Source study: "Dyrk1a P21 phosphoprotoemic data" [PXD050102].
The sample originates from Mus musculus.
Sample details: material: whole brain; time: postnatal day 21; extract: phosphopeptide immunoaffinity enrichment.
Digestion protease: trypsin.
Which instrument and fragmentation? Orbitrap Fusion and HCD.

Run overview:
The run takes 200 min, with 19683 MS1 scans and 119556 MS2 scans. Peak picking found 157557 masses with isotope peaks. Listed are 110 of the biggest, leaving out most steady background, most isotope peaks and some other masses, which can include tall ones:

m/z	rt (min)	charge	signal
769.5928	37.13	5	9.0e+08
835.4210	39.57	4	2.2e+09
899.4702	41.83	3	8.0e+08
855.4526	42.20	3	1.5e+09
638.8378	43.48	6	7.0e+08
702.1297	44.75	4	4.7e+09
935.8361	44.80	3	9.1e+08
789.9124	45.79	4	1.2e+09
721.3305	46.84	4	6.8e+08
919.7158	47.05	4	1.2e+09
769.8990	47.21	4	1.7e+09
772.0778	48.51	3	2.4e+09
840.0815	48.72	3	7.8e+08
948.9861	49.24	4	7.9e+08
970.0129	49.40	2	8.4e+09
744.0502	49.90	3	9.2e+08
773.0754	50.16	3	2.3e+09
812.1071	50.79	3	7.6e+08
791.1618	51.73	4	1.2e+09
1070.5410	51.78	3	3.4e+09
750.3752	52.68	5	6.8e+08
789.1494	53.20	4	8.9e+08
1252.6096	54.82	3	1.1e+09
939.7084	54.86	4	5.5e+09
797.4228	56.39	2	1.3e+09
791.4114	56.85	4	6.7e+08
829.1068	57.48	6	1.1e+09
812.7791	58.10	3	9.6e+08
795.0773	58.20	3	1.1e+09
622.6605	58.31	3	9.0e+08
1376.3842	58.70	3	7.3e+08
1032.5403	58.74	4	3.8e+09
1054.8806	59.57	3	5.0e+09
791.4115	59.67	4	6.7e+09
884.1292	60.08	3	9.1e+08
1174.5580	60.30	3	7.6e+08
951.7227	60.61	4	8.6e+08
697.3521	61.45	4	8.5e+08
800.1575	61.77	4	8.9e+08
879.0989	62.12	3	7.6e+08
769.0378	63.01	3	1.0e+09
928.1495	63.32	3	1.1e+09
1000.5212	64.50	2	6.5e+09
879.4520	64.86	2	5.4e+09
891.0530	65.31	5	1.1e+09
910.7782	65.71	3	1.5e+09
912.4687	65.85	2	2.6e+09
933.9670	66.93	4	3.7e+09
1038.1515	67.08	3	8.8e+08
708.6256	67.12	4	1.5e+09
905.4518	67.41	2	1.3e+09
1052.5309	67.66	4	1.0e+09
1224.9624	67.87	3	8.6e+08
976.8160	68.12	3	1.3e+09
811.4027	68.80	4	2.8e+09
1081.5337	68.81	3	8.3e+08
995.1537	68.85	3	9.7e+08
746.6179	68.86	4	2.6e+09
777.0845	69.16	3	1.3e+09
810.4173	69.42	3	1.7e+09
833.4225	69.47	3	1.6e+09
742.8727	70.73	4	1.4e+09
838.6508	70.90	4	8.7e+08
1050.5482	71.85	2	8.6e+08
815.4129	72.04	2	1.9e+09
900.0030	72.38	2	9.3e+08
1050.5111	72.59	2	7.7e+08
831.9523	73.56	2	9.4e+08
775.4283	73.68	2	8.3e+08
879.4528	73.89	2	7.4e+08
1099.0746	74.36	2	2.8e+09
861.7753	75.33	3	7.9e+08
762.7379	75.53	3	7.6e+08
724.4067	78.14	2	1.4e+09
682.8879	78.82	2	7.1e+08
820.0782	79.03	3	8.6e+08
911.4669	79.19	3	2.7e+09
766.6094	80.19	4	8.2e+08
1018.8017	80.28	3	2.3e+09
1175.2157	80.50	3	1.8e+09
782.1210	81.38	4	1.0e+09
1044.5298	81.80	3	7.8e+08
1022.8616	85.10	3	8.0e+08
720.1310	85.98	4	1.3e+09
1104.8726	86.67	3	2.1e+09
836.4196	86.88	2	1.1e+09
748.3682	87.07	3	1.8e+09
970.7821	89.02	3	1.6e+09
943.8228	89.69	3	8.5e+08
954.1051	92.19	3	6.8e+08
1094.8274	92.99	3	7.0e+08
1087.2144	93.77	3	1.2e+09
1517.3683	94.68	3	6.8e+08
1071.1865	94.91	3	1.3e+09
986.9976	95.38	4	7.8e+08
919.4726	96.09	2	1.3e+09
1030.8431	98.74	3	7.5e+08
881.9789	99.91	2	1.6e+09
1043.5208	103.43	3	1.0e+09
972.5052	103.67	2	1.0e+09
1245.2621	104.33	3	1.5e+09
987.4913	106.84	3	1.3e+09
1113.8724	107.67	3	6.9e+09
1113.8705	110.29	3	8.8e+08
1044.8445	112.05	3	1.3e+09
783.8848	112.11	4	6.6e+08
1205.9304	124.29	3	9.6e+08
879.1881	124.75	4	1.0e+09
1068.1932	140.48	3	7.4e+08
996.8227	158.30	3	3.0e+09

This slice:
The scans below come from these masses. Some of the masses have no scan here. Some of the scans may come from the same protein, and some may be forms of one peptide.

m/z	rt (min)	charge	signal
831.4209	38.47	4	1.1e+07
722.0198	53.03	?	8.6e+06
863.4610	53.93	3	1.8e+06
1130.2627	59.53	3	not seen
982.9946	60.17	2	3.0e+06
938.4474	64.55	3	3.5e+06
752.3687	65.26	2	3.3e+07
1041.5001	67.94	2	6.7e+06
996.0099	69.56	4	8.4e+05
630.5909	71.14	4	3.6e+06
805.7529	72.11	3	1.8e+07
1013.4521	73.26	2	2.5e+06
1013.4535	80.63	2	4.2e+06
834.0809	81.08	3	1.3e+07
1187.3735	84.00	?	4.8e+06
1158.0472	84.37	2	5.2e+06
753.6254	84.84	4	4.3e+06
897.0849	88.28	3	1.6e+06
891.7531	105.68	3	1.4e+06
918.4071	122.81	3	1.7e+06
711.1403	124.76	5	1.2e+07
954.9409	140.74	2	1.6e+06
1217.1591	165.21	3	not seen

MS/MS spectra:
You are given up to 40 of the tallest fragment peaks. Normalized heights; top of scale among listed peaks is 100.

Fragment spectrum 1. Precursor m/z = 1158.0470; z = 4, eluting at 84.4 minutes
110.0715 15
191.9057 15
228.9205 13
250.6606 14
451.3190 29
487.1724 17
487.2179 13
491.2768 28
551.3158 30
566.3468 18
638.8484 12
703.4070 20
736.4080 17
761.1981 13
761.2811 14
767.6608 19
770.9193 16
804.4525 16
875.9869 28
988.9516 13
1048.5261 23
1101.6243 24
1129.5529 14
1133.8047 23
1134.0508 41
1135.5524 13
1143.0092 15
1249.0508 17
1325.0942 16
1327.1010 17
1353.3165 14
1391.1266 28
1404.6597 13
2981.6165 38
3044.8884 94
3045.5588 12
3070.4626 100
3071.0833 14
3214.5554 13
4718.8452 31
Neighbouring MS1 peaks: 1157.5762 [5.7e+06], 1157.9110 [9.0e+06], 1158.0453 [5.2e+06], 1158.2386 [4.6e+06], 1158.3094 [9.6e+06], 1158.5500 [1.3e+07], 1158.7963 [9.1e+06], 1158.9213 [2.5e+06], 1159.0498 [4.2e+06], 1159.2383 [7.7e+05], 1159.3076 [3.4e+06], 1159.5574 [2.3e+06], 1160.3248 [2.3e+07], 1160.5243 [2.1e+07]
First choice: [TMTpro]-EGGSLANDSPGDGYHSGAGYSPDGVEPIS[Phospho]PVSSPSLTHDK[TMTpro]
Est. probability: 0.85
Competing matches: something else (0.15)
From: Nuclear receptor co-repressor 2 (Ncor2, F6SK53)
Interpreted peaks: y7++ = 551.32, y1 = 451.32, b26++ = 1391.13, b2 = 491.28, y14-H3PO4++ = 875.99, y7 = 1101.62, b8 = 1048.53, y3 = 703.41, y2 = 566.35, y11++ = 736.41, y4 = 804.45, y12-H3PO4++ = 770.92, H immonium = 110.07, b9 = 1135.55, b12 = 1404.66, b18++ = 988.95

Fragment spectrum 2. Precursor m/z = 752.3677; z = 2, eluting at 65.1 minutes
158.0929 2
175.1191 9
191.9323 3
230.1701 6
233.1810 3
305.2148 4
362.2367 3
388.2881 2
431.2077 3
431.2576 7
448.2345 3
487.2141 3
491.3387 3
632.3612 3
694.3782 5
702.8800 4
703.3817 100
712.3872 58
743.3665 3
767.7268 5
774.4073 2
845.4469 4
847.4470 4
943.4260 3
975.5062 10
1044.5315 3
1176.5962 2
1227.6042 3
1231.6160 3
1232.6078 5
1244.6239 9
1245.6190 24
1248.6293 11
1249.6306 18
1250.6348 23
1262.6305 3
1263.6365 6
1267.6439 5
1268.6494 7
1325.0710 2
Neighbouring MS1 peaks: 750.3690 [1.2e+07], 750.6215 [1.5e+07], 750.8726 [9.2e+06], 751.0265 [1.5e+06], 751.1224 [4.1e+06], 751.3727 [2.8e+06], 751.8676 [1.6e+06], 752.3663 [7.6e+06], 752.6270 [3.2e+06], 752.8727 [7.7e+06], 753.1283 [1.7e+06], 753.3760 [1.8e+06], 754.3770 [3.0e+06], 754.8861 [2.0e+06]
First choice: [TMTpro]-GS[Phospho]GAGSAALC[Carbamidomethyl]LR
Est. probability: 0.99
Competing matches: none
From: XK-related protein 4 (Xkr4, Q5GH67)
Interpreted peaks: y10 = 975.51, y1 = 175.12, b2-H3PO4 = 431.26, y8 = 847.45, whole tag = 305.21, b8-H3PO4 = 845.45, y3-NH3 = 431.21, parent-H2O++ = 743.37, b1 = 362.24, y11-H3PO4 = 1044.53, y3 = 448.23, y5 = 632.36, b8 = 943.43, b7-H3PO4 = 774.41, y1-NH3 = 158.09

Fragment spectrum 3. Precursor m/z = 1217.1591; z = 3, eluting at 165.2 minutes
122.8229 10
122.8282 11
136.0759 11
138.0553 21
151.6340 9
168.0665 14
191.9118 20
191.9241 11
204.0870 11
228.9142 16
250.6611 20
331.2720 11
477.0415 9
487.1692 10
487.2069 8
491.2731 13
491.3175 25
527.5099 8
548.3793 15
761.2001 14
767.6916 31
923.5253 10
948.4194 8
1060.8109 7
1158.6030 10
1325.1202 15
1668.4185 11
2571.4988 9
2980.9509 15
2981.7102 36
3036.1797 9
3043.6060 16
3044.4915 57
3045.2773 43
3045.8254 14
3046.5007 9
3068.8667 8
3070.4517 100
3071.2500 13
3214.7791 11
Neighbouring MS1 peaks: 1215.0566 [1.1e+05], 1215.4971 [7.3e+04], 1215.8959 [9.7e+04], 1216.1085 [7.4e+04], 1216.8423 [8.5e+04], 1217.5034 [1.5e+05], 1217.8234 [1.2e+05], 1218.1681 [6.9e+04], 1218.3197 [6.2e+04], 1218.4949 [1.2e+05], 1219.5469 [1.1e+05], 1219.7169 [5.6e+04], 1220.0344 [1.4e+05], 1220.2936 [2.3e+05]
First choice: not identified

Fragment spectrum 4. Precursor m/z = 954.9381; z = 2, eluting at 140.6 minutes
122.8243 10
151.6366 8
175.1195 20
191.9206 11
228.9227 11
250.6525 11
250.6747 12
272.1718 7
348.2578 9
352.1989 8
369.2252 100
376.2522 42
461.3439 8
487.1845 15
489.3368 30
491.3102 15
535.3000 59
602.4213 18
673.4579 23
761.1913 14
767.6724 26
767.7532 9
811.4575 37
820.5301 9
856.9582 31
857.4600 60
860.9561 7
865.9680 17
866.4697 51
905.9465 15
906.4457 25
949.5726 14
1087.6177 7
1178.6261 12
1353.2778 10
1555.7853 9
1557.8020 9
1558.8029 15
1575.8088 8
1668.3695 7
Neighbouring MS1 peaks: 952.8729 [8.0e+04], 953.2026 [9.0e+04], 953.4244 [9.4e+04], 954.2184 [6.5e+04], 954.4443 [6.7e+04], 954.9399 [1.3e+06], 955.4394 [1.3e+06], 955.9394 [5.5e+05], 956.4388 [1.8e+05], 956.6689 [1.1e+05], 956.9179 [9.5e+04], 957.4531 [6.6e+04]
First choice: [TMTpro]-AILAFEC[Carbamidomethyl]S[Phospho]PS[Phospho]PPR
Est. probability: 0.99
Competing matches: none
From: XK-related protein 4 (Xkr4, Q5GH67)
Interpreted peaks: y3 = 369.23, y5-H3PO4 = 535.30, b1 = 376.25, b2 = 489.34, parent-H3PO4++ 13C = 906.45, b4 = 673.46, y1 = 175.12, b3 = 602.42, parent-H3PO4++ = 905.95, b6 = 949.57, b8-H3PO4 = 1178.63, b5 = 820.53, a1 = 348.26, a2 = 461.34, y3-NH3 = 352.20, y2 = 272.17

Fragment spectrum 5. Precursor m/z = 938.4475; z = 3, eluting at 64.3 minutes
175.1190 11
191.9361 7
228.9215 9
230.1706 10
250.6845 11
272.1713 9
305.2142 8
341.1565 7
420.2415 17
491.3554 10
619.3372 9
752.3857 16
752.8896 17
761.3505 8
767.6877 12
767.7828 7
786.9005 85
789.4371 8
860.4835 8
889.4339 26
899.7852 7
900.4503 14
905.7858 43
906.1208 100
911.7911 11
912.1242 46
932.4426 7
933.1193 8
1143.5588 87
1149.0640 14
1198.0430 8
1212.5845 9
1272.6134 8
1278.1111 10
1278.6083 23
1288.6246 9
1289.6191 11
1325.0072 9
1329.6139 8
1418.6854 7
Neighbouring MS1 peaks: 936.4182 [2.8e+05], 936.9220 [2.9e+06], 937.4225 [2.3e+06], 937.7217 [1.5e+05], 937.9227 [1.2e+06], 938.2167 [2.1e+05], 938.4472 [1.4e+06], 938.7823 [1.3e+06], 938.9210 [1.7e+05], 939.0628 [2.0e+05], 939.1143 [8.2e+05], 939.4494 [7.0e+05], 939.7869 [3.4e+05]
First choice: [TMTpro]-DGAAVAAVSADRDS[Phospho]PPC[Carbamidomethyl]AGLNATSR
Est. probability: 0.90
Competing matches: none
From: Gap junction gamma-2 protein (Gjc2, Q8BQU6)
Interpreted peaks: parent-H3PO4+++ 13C = 906.12, y11 = 1143.56, b14-H3PO4++ = 786.90, parent-H3PO4+++ = 905.79, b1 = 420.24, b13++ 13C = 752.89, b13++ = 752.39, y1 = 175.12, b4 = 619.34, y12-H3PO4 = 1212.58, whole tag = 305.21, b6 = 789.44, b7 = 860.48, parent-H2O+++ = 932.44

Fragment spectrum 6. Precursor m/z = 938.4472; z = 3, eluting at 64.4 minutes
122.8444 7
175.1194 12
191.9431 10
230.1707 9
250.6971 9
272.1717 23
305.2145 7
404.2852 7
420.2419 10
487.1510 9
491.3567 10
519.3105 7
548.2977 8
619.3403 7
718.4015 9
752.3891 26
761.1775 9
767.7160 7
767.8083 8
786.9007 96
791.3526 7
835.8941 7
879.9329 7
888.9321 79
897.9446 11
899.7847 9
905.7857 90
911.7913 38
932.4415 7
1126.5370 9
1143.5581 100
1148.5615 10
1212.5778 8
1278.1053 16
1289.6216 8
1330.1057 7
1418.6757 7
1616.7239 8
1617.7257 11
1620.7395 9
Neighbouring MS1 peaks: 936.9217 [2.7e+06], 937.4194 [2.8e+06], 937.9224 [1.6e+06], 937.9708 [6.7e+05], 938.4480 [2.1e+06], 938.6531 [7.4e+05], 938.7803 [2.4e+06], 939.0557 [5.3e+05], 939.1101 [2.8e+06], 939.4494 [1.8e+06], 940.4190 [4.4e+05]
The same precursor as scan 5 and at about the same time. Shared peaks include that scan's b1, b4, b13++, y1 and y11.
First choice: [TMTpro]-DGAAVAAVSADRDS[Phospho]PPC[Carbamidomethyl]AGLNATSR
Est. probability: 0.90
Competing matches: none
From: Gap junction gamma-2 protein (Gjc2, Q8BQU6)
Interpreted peaks: y11 = 1143.56, b14-H3PO4++ = 786.90, parent-H3PO4+++ = 905.79, b13++ = 752.39, y1 = 175.12, y24-H3PO4++ = 1148.56, b1 = 420.24, y11-NH3 = 1126.54, b5 = 718.40, y12-H3PO4 = 1212.58, b3 = 548.30, whole tag = 305.21, b4 = 619.34, parent-H2O+++ = 932.44, y14++ = 791.35, b14++ = 835.89

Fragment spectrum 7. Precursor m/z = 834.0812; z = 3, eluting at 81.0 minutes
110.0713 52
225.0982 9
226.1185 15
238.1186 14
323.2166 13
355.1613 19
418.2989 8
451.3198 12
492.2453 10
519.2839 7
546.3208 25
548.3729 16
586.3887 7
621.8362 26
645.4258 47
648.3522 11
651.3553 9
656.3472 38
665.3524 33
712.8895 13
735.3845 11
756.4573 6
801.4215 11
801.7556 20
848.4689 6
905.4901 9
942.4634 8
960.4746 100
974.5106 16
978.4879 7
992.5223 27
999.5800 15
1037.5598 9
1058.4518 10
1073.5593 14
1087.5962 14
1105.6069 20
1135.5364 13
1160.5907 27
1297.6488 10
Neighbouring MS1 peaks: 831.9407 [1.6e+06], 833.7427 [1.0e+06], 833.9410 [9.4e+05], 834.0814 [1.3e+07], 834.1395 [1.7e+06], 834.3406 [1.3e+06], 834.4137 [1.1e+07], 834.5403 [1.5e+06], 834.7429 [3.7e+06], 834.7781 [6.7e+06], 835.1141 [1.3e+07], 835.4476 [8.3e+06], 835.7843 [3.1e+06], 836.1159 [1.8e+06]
First choice: [TMTpro]-EVDSLGSIHSIPSTS[Phospho]VSTGSR
Est. probability: 0.25
Competing matches: [TMTpro]-EVDSLGSIHSIPSTSVS[Phospho]TGSR (0.20); [TMTpro]-EVDSLGSIHSIPS[Phospho]TSVSTGSR (0.15); [TMTpro]-EVDSLGSIHSIPST[Phospho]SVSTGSR (0.10); something else (0.30)
The peaks do not settle the modification site.
From: Serine/threonine-protein kinase TAO3 (Taok3, Q8BYC6), if the peptide is right
Interpreted peaks under the best match: y10-H3PO4 = 960.47, H immonium = 110.07, b10-H2O++ = 656.35, b10++ = 665.35, b7 = 992.52, y12-H3PO4 = 1160.59, b9++ = 621.84, b8 = 1105.61, parent-H3PO4+++ 13C = 801.76, b7-H2O = 974.51, y11-H3PO4 = 1073.56, b8-H2O = 1087.60, b11-H2O++ = 712.89, b4 = 735.38, b3 = 648.35, parent-H3PO4+++ = 801.42, y10 = 1058.45, y13-H3PO4 = 1297.65, internal HS = 225.10, b6 = 905.49, b5 = 848.47

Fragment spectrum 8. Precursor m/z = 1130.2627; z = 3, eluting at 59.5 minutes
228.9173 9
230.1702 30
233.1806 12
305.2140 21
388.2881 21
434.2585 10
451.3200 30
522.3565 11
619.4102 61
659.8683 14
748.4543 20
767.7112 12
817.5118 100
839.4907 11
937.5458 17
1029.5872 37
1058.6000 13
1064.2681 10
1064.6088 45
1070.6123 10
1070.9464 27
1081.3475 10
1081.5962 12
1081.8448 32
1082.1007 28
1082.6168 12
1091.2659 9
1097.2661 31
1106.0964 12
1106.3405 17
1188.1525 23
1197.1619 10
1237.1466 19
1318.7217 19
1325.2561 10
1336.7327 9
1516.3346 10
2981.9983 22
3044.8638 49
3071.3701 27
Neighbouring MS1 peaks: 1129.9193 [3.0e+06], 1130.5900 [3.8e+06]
First choice: [TMTpro]-EEAK[TMTpro]S[Phospho]NS[Phospho]PVSEK[TMTpro]PDPTPAK[TMTpro] at M+1
Est. probability: 0.80
Competing matches: something else (0.20)
From: Zinc finger, MYND-type containing 8 (Zmynd8, E9Q8D1), if the peptide is right
Interpreted peaks: y5 = 817.51, y3 = 619.41, y7 = 1029.59, parent-H3PO4+++ = 1097.27, y1 = 451.32, whole tag = 305.21, internal VSEK[TMTpro] = 748.45, b14-H3PO4++ = 1237.15, y12++ = 937.55, y10++ = 839.49, y2 = 522.36, b1 = 434.26

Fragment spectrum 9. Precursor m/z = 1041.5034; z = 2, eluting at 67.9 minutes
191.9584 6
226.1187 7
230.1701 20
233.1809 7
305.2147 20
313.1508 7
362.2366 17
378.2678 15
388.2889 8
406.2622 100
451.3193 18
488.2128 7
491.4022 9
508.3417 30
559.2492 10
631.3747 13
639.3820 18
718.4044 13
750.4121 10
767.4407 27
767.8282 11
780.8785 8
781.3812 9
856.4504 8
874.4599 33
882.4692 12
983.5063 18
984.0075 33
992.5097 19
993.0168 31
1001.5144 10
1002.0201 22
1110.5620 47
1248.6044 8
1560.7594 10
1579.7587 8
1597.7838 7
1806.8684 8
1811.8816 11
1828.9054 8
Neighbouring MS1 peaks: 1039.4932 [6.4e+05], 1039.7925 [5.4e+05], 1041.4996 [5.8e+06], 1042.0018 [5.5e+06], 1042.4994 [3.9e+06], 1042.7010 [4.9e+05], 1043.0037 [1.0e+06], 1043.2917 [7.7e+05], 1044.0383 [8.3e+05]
First choice: [TMTpro]-TPQSSS[Phospho]PMDQMGK[TMTpro]
Est. probability: 0.85
Competing matches: [TMTpro]-TPQSS[Phospho]SPMDQMGK[TMTpro] (0.15)
The peaks do not settle the modification site.
From: AT-rich interactive domain-containing protein 1A (Arid1a, A2BH40)
Interpreted peaks under the best match: b1 = 406.26, y7 = 1110.56, b6-H3PO4 = 874.46, parent-H3PO4++ 13C = 993.02, y2 = 508.34, y4 = 767.44, whole tag = 305.21, parent-H3PO4++ = 992.51, y3 = 639.38, y1 = 451.32, a1 = 378.27, b3 = 631.37, b4 = 718.40, y5 = 882.47, y4-NH3 = 750.41, internal PQ = 226.12, internal PQS = 313.15

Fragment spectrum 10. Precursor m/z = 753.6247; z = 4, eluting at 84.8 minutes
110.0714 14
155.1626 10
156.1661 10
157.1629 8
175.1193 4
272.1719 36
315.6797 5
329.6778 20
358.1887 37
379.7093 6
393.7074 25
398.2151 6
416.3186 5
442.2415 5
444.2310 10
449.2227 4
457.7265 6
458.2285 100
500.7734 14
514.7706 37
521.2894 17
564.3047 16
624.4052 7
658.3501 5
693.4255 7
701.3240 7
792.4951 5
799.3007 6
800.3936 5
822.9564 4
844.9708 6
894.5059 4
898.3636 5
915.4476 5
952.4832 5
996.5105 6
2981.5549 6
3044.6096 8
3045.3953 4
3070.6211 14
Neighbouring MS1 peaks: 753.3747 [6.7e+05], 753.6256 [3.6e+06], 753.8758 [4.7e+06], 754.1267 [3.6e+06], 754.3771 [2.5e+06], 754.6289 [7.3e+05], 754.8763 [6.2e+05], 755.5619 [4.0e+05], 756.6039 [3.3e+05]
First choice: [TMTpro]-GYM[Oxidation]QRNPQMPQYTSPQPGSALSPR
Est. probability: 0.55
Competing matches: something else (0.45)
From: AT-rich interactive domain-containing protein 1A (Arid1a, A2BH40), if the peptide is right
Interpreted peaks: y2 = 272.17, y6++ = 315.68, b4 = 800.39, y1 = 175.12

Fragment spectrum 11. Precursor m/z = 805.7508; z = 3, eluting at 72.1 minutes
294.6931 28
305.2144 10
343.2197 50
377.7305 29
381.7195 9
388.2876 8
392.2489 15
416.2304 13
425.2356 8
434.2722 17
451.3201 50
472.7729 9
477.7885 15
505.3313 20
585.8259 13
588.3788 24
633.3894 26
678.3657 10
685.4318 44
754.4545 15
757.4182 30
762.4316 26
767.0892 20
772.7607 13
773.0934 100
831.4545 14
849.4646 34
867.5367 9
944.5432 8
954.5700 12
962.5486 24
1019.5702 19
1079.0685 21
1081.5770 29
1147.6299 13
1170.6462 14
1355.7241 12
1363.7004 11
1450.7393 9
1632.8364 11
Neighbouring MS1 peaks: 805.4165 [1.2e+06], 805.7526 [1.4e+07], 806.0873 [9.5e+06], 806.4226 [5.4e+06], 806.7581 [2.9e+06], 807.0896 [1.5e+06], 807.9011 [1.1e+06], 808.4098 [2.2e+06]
First choice: [TMTpro]-SIQESLGQSESLS[Phospho]PHK[TMTpro]
Est. probability: 0.99
Competing matches: none
From: Small ribosomal subunit protein mS37 (Chchd1, Q9CQA6)
Interpreted peaks: parent-H3PO4+++ = 773.09, y3++ = 343.22, y1 = 451.32, y3 = 685.43, b5 = 849.46, y4-H3PO4++ = 377.73, y2++ = 294.69, b4 = 762.43, b3 = 633.39, b6 = 962.55, y2 = 588.38, b2 = 505.33, b7 = 1019.57, y5-H3PO4++ = 434.27, b1 = 392.25, y6-H3PO4++ = 477.79, y4-H3PO4 = 754.45, y8-H3PO4 = 1170.65, b5-H2O = 831.45, b8 = 1147.63, y8-H3PO4++ = 585.83, y6-H3PO4 = 954.57, y10-H3PO4 = 1355.72, b13-H3PO4 = 1632.84, b10 = 1363.70, whole tag = 305.21, y10-H3PO4++ = 678.37, y5-H3PO4 = 867.54, b11 = 1450.74, b6-H2O = 944.54

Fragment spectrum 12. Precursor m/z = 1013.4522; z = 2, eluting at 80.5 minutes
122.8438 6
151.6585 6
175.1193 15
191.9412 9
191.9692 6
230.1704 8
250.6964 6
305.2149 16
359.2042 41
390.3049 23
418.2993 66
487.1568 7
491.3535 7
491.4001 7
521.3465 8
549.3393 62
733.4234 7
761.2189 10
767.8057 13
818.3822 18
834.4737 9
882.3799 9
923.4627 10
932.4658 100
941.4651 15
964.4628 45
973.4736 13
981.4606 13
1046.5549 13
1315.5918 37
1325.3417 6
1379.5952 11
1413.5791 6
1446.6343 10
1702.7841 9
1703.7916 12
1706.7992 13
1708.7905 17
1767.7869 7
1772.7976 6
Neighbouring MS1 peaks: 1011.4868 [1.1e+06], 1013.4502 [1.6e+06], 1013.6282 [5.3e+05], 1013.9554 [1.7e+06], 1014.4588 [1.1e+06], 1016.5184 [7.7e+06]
First choice: [TMTpro]-LMPSTPDSGM[Oxidation]YS[Phospho]PSR
Est. probability: 0.85
Competing matches: [TMTpro]-LMPSTPDS[Phospho]GM[Oxidation]YSPSR (0.15)
The peaks do not settle the modification site.
From: AT-rich interactive domain-containing protein 1A (Arid1a, A2BH40)
Interpreted peaks under the best match: b1 = 418.30, b2 = 549.34, parent-H3PO4++ = 964.46, y3 = 359.20, a1 = 390.30, whole tag = 305.21, y1 = 175.12, b7 = 1046.55, parent-CH4SO++ = 981.46, y13-H3PO4 = 1379.60, b5 = 834.47, y8-H3PO4 = 882.38, a2 = 521.35, b4 = 733.42, y13-CH4SO = 1413.58

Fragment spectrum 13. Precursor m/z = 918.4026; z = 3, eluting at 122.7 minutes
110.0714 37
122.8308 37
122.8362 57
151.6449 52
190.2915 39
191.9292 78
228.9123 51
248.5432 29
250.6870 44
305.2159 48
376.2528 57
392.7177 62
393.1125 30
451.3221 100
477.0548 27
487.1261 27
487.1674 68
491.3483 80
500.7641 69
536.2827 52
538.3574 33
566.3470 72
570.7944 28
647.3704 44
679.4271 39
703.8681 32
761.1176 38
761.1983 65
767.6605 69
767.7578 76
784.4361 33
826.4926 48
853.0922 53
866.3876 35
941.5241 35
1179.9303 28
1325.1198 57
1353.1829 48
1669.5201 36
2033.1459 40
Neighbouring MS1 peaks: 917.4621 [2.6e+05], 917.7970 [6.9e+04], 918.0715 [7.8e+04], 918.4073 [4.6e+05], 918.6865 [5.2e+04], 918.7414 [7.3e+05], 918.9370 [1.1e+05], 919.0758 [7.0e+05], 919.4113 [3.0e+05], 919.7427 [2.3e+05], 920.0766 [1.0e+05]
First choice: [TMTpro]-APSSHFS[Phospho]ASEES[Phospho]MDFLDK[TMTpro]
Est. probability: 0.75
Competing matches: [TMTpro]-APSSHFS[Phospho]AS[Phospho]EESMDFLDK[TMTpro] (0.25)
The peaks do not settle the modification site.
From: Zinc finger, MYND-type containing 8 (Zmynd8, E9Q8D1)
Interpreted peaks under the best match: y1 = 451.32, y2 = 566.35, b7-H3PO4++ = 500.76, b5++ = 392.72, b1 = 376.25, b8-H3PO4++ = 536.28, y4 = 826.49, whole tag = 305.22, b4 = 647.37, y3 = 679.43, H immonium = 110.07, y5 = 941.52, b5 = 784.44

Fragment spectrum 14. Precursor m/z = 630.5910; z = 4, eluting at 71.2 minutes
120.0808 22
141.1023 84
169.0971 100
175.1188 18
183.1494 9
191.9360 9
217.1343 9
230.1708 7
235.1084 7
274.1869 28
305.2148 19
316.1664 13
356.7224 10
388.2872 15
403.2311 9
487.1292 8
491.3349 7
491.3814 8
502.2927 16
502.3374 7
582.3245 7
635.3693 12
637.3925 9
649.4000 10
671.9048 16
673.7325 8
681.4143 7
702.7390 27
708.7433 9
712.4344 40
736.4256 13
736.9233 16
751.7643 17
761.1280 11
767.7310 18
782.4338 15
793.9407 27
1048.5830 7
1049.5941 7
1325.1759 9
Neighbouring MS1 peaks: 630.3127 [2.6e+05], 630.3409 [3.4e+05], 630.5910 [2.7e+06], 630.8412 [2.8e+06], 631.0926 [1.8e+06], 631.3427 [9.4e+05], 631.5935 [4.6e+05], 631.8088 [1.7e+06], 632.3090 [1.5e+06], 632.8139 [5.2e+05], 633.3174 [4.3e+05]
First choice: unidentified

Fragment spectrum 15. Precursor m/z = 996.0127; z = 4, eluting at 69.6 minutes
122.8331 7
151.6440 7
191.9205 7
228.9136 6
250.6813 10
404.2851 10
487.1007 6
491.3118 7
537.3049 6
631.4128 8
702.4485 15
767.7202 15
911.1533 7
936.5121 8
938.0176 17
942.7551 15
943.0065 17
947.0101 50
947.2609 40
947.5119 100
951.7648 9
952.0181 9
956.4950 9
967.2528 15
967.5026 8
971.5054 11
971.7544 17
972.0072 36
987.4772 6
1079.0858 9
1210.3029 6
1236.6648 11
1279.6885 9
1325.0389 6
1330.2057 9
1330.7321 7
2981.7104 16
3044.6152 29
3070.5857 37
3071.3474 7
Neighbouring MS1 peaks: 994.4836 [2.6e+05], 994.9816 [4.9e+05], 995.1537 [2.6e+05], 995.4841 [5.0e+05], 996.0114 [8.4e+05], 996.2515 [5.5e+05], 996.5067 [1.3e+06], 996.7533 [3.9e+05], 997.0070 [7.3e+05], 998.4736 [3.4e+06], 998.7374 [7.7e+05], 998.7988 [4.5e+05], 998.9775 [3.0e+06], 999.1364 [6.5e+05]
First choice: [TMTpro]-VGGLAS[Phospho]GTGS[Phospho]ATSGGTVGEQSRPGAQEQLATK[TMTpro]PR
Est. probability: 0.20
Competing matches: [TMTpro]-VGGLAS[Phospho]GT[Phospho]GSATSGGTVGEQSRPGAQEQLATK[TMTpro]PR (0.10); [TMTpro]-VGGLAS[Phospho]GTGSAT[Phospho]SGGTVGEQSRPGAQEQLATK[TMTpro]PR (0.10); [TMTpro]-VGGLASGT[Phospho]GS[Phospho]ATSGGTVGEQSRPGAQEQLATK[TMTpro]PR (0.05); something else (0.55)
The peaks do not settle the modification site.
From: Gap junction gamma-2 protein (Gjc2, Q8BQU6), if the peptide is right
Interpreted peaks under the best match: parent-H3PO4++++ 13C2 = 972.01, parent-H3PO4++++ 13C = 971.75, b5 = 702.45, parent-H3PO4++++ = 971.51, b1 = 404.29, y23++ = 1330.21, y22++ = 1279.69, y17++ = 1079.09, b4 = 631.41

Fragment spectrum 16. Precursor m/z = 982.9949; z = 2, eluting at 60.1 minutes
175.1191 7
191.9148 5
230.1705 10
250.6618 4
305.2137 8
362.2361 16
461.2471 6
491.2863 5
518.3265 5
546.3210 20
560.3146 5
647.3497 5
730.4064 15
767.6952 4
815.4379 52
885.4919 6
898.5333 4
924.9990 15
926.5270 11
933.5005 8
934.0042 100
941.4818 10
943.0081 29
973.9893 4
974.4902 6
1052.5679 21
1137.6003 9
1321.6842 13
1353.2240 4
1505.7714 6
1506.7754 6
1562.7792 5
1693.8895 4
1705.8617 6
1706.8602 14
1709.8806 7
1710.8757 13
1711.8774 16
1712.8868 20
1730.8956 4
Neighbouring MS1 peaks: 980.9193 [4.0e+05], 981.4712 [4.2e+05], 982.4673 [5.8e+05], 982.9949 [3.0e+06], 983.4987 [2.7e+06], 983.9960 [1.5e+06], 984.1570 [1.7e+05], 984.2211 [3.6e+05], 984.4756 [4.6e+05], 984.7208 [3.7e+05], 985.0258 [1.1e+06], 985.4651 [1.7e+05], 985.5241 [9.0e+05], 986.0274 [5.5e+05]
First choice: [TMTpro]-GPSPSPVGS[Phospho]PASVAQSR
Est. probability: 0.99
Competing matches: none
From: AT-rich interactive domain-containing protein 1A (Arid1a, A2BH40)
Interpreted peaks: parent-H3PO4++ = 934.00, y8 = 815.44, b9-H3PO4 = 1052.57, b3 = 546.32, b1 = 362.24, b5 = 730.41, y14-H3PO4 = 1321.68, b7 = 926.53, y10-H3PO4 = 941.48, y12-H3PO4 = 1137.60, whole tag = 305.21, y1 = 175.12, y16-H3PO4 13C = 1506.78, y16-H3PO4 = 1505.77, y4 = 461.25, parent-H2O++ 13C = 974.49, a3 = 518.33, y6 = 647.35, y5 = 560.31, parent-H2O++ = 973.99, a7 = 898.53

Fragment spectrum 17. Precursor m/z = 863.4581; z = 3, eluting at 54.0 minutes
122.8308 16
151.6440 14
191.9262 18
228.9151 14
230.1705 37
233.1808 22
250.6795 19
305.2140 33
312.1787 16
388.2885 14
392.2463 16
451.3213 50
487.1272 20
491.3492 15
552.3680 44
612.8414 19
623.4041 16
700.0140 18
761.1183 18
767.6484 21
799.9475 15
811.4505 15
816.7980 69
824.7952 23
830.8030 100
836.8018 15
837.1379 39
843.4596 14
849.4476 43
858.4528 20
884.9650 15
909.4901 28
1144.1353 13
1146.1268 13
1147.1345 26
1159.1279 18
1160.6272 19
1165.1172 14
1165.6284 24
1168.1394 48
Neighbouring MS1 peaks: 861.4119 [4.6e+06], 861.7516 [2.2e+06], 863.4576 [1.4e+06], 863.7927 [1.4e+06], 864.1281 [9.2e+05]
First choice: [TMTpro]-SSTLTDEGAK[TMTpro]S[Phospho]AEATK[TMTpro]
Est. probability: 0.60
Competing matches: [TMTpro]-SS[Phospho]TLTDEGAK[TMTpro]SAEATK[TMTpro] (0.15); [TMTpro]-SST[Phospho]LTDEGAK[TMTpro]SAEATK[TMTpro] (0.10); something else (0.15)
The peaks do not settle the modification site.
From: AT-rich interactive domain-containing protein 1A (Arid1a, A2BH40)
Interpreted peaks under the best match: parent-H3PO4+++ = 830.80, y1 = 451.32, y2 = 552.37, whole tag = 305.21, b6 = 909.49, y3 = 623.40, b1 = 392.25, b10++ = 799.95

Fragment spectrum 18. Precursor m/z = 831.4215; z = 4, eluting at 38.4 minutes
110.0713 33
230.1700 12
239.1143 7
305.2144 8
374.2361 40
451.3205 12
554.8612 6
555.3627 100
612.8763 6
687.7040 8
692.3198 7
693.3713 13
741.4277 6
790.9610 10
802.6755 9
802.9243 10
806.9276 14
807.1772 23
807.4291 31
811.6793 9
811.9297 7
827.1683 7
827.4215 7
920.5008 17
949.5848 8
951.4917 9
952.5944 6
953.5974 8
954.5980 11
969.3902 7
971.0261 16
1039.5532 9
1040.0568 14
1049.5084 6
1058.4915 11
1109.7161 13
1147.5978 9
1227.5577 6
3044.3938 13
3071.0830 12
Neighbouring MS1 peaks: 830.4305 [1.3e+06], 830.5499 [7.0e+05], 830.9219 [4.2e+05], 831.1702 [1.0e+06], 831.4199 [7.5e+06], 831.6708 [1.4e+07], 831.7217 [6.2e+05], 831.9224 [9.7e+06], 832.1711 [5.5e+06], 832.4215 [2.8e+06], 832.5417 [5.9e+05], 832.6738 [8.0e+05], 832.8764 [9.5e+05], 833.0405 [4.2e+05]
First choice: [TMTpro]-S[Phospho]PTSTNSSVHTGSDVEQDPEK[TMTpro]K[TMTpro]
Est. probability: 0.80
Competing matches: something else (0.20)
From: Zinc finger, MYND-type containing 8 (Zmynd8, E9Q8D1), if the peptide is right
Interpreted peaks: y4++ = 555.36, H immonium = 110.07, parent-H3PO4++++ 13C2 = 807.43, parent-H3PO4++++ 13C = 807.18, y11++ = 920.50, y12++ = 971.03, y13++ 13C = 1040.06, parent-H3PO4++++ = 806.93, y4 = 1109.72, y13+++ = 693.37, y1 = 451.32, b18-H3PO4++ = 1058.49, y8++ = 790.96, b9-H3PO4 = 1147.60, y13++ = 1039.55, whole tag = 305.21, parent-NH3++++ 13C = 827.42, parent-NH3++++ = 827.17, internal HT = 239.11, b9-H2O = 1227.56, y7++ = 741.43, y5++ = 612.88

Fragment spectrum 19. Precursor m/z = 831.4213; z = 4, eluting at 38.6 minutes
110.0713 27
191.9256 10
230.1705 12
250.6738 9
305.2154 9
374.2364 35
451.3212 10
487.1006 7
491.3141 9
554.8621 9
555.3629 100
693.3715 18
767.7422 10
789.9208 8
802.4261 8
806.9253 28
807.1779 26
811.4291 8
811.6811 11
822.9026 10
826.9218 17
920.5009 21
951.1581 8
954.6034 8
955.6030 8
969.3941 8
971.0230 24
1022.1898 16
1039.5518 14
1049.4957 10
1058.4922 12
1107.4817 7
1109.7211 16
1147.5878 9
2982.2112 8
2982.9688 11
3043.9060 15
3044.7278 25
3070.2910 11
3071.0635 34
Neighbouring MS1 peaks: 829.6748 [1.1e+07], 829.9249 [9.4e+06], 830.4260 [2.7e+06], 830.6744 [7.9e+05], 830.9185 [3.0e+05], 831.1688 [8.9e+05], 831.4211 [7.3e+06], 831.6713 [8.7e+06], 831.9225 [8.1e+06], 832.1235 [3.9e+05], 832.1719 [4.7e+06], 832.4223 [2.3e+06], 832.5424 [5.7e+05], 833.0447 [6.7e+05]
First choice: [TMTpro]-S[Phospho]PTSTNSSVHTGSDVEQDPEK[TMTpro]K[TMTpro]
Est. probability: 0.80
Competing matches: something else (0.20)
From: Zinc finger, MYND-type containing 8 (Zmynd8, E9Q8D1), if the peptide is right
Interpreted peaks: y4++ = 555.36, parent-H3PO4++++ = 806.93, H immonium = 110.07, parent-H3PO4++++ 13C = 807.18, y12++ = 971.02, y11++ = 920.50, y13+++ = 693.37, parent-H2O++++ = 826.92, y4 = 1109.72, y13++ = 1039.55, b18-H3PO4++ = 1058.49, y1 = 451.32, b14-H3PO4++ = 822.90, whole tag = 305.22, b9-H3PO4 = 1147.59, y21+++ = 951.16, b18++ = 1107.48

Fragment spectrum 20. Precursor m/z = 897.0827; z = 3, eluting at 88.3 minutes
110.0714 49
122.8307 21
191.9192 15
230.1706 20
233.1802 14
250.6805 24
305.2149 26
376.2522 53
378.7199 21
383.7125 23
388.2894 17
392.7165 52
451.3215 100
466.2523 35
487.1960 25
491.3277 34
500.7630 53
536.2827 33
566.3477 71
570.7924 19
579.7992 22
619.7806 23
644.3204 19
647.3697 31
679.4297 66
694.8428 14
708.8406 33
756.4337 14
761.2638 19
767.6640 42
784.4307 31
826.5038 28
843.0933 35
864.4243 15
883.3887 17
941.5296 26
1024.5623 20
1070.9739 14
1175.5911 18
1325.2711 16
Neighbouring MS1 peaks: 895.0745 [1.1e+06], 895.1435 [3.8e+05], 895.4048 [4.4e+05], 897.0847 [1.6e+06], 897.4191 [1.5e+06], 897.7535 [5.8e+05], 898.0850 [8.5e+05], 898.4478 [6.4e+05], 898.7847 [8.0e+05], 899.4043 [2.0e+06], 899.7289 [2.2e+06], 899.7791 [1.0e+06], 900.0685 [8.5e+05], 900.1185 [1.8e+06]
First choice: [TMTpro]-APSSHFS[Phospho]ASEESM[Oxidation]DFLDK[TMTpro]
Est. probability: 0.98
Competing matches: none
From: Zinc finger, MYND-type containing 8 (Zmynd8, E9Q8D1)
Interpreted peaks: y1 = 451.32, y2 = 566.35, y3 = 679.43, b1 = 376.25, b7-H3PO4++ = 500.76, b5++ = 392.72, H immonium = 110.07, b6++ = 466.25, b8-H3PO4++ = 536.28, b11-H3PO4++ = 708.84, b4 = 647.37, b5 = 784.43, y4 = 826.50, whole tag = 305.21, y5 = 941.53, b9-H2O++ = 619.78, b5-H2O++ = 383.71, b9-H3PO4++ = 579.80, y6-CH4SO = 1024.56, b10-H3PO4++ = 644.32, y7 = 1175.59, b14-H3PO4++ = 883.39, parent-H3PO4+++ = 864.42, a5 = 756.43, b17-H3PO4++ = 1070.97

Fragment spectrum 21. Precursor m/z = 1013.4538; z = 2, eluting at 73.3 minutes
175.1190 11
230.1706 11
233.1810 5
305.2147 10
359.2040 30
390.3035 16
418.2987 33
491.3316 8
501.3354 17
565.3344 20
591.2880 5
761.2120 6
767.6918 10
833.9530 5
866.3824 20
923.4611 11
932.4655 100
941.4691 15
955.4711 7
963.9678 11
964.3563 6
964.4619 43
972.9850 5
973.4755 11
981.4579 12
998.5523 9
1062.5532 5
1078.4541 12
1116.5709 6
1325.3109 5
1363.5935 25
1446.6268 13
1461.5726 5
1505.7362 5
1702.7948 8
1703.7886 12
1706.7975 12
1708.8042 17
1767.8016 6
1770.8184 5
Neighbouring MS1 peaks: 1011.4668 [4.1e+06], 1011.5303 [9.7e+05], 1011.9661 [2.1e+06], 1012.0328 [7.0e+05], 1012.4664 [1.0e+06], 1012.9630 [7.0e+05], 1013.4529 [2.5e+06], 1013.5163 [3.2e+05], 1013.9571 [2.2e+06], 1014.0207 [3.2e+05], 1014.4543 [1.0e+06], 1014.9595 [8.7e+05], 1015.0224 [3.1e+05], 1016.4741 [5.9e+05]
Same precursor as scan 12, but 7 min earlier. A modification may sit on another residue here, which would move the fragments between the two sites. Recurring here: scan 12's b1, y1 and y3.
First choice: [TMTpro]-LM[Oxidation]PSTPDSGMYS[Phospho]PSR
Est. probability: 0.85
Competing matches: something else (0.15)
From: AT-rich interactive domain-containing protein 1A (Arid1a, A2BH40)
Interpreted peaks: parent-H3PO4++ = 964.46, b1 = 418.30, y3 = 359.20, y13-H3PO4 = 1363.59, y8-H3PO4 = 866.38, b2 = 565.33, b2-CH4SO = 501.34, a1 = 390.30, y10-H3PO4 = 1078.45, parent-CH4SO++ = 981.46, y1 = 175.12, whole tag = 305.21, b7-CH4SO = 998.55, y8 = 964.36, y5-H3PO4 = 591.29, b7 = 1062.55, y13 = 1461.57

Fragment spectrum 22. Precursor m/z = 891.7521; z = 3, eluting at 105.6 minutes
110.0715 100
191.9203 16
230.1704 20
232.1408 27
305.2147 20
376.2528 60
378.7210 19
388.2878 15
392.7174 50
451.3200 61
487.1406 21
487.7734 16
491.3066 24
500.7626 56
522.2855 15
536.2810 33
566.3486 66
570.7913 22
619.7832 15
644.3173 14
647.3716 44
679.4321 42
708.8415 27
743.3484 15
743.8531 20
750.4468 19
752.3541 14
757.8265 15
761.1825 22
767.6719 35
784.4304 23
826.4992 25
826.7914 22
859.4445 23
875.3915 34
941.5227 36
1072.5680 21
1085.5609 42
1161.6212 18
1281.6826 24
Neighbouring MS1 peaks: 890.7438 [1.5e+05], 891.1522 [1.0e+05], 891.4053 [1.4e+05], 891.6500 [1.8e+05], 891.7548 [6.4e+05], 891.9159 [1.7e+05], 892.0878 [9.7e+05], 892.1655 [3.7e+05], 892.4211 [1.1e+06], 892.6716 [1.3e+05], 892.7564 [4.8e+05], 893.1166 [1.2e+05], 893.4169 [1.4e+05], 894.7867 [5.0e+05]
Compared with scan 20, this peptide measures about 15.99 Da lighter. Shared peaks include that scan's b4, b5, b5++, y1, y2, y3, y4 and y5.
First choice: [TMTpro]-APSSHFS[Phospho]ASEESMDFLDK[TMTpro]
Est. probability: 0.98
Competing matches: none
From: Zinc finger, MYND-type containing 8 (Zmynd8, E9Q8D1)
Interpreted peaks: H immonium = 110.07, y2 = 566.35, y1 = 451.32, b1 = 376.25, b7-H3PO4++ = 500.76, b5++ = 392.72, b4 = 647.37, y3 = 679.43, y5 = 941.52, b14-H3PO4++ = 875.39, b8-H3PO4++ = 536.28, b11-H3PO4++ = 708.84, y4 = 826.50, b5 = 784.43, y6 = 1072.57, whole tag = 305.21, y10-H2O++ = 743.85, b9-H2O++ = 619.78, b11++ = 757.83, b10-H3PO4++ = 644.32, b12-H3PO4++ = 752.35

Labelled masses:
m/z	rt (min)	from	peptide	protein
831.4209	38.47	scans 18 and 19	[TMTpro]-S[Phospho]PTSTNSSVHTGSDVEQDPEK[TMTpro]K[TMTpro] (uncertain)	Zmynd8, if the peptide is right
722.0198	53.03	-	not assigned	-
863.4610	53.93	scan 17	[TMTpro]-SSTLTDEGAK[TMTpro]S[Phospho]AEATK[TMTpro] (site uncertain)	Arid1a
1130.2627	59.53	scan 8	[TMTpro]-EEAK[TMTpro]S[Phospho]NS[Phospho]PVSEK[TMTpro]PDPTPAK[TMTpro] at M+1 (uncertain)	Zmynd8, if the peptide is right
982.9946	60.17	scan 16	[TMTpro]-GPSPSPVGS[Phospho]PASVAQSR	Arid1a
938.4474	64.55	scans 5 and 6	[TMTpro]-DGAAVAAVSADRDS[Phospho]PPC[Carbamidomethyl]AGLNATSR	Gjc2
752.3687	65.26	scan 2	[TMTpro]-GS[Phospho]GAGSAALC[Carbamidomethyl]LR	Xkr4
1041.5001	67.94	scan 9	[TMTpro]-TPQSSS[Phospho]PMDQMGK[TMTpro] (site uncertain)	Arid1a
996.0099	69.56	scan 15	[TMTpro]-VGGLAS[Phospho]GTGS[Phospho]ATSGGTVGEQSRPGAQEQLATK[TMTpro]PR (only a guess)	Gjc2, if the peptide is right
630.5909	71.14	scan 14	not assigned	-
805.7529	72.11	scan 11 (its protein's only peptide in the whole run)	[TMTpro]-SIQESLGQSESLS[Phospho]PHK[TMTpro]	Chchd1 (rests on one peptide)
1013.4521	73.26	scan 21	[TMTpro]-LM[Oxidation]PSTPDSGMYS[Phospho]PSR	Arid1a
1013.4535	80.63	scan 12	[TMTpro]-LMPSTPDSGM[Oxidation]YS[Phospho]PSR (site uncertain)	Arid1a
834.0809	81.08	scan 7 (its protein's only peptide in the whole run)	[TMTpro]-EVDSLGSIHSIPSTS[Phospho]VSTGSR (only a guess)	Taok3, if the peptide is right (rests on one peptide)
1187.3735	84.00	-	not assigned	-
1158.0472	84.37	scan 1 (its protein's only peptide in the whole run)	[TMTpro]-EGGSLANDSPGDGYHSGAGYSPDGVEPIS[Phospho]PVSSPSLTHDK[TMTpro]	Ncor2 (rests on one peptide)
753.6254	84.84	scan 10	[TMTpro]-GYM[Oxidation]QRNPQMPQYTSPQPGSALSPR (uncertain)	Arid1a, if the peptide is right
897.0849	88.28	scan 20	[TMTpro]-APSSHFS[Phospho]ASEESM[Oxidation]DFLDK[TMTpro]	Zmynd8
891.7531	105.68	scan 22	[TMTpro]-APSSHFS[Phospho]ASEESMDFLDK[TMTpro]	Zmynd8
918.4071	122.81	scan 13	[TMTpro]-APSSHFS[Phospho]ASEES[Phospho]MDFLDK[TMTpro] (site uncertain)	Zmynd8
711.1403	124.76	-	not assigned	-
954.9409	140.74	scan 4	[TMTpro]-AILAFEC[Carbamidomethyl]S[Phospho]PS[Phospho]PPR	Xkr4
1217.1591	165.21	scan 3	not assigned	-

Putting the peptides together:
- Scans 2 and 4: 2 peptides of XK-related protein 4 (Xkr4, Q5GH67). These scans cover residues 86-97 and 616-628 of its 647 residues.
- Scans 9, 12, 16, 17 and 21: 4 peptides of AT-rich interactive domain-containing protein 1A (Arid1a, A2BH40). These scans cover residues 379-391, 695-711, 1310-1324 and 1917-1932 of its 2283 residues. Scan 10 may belong here too.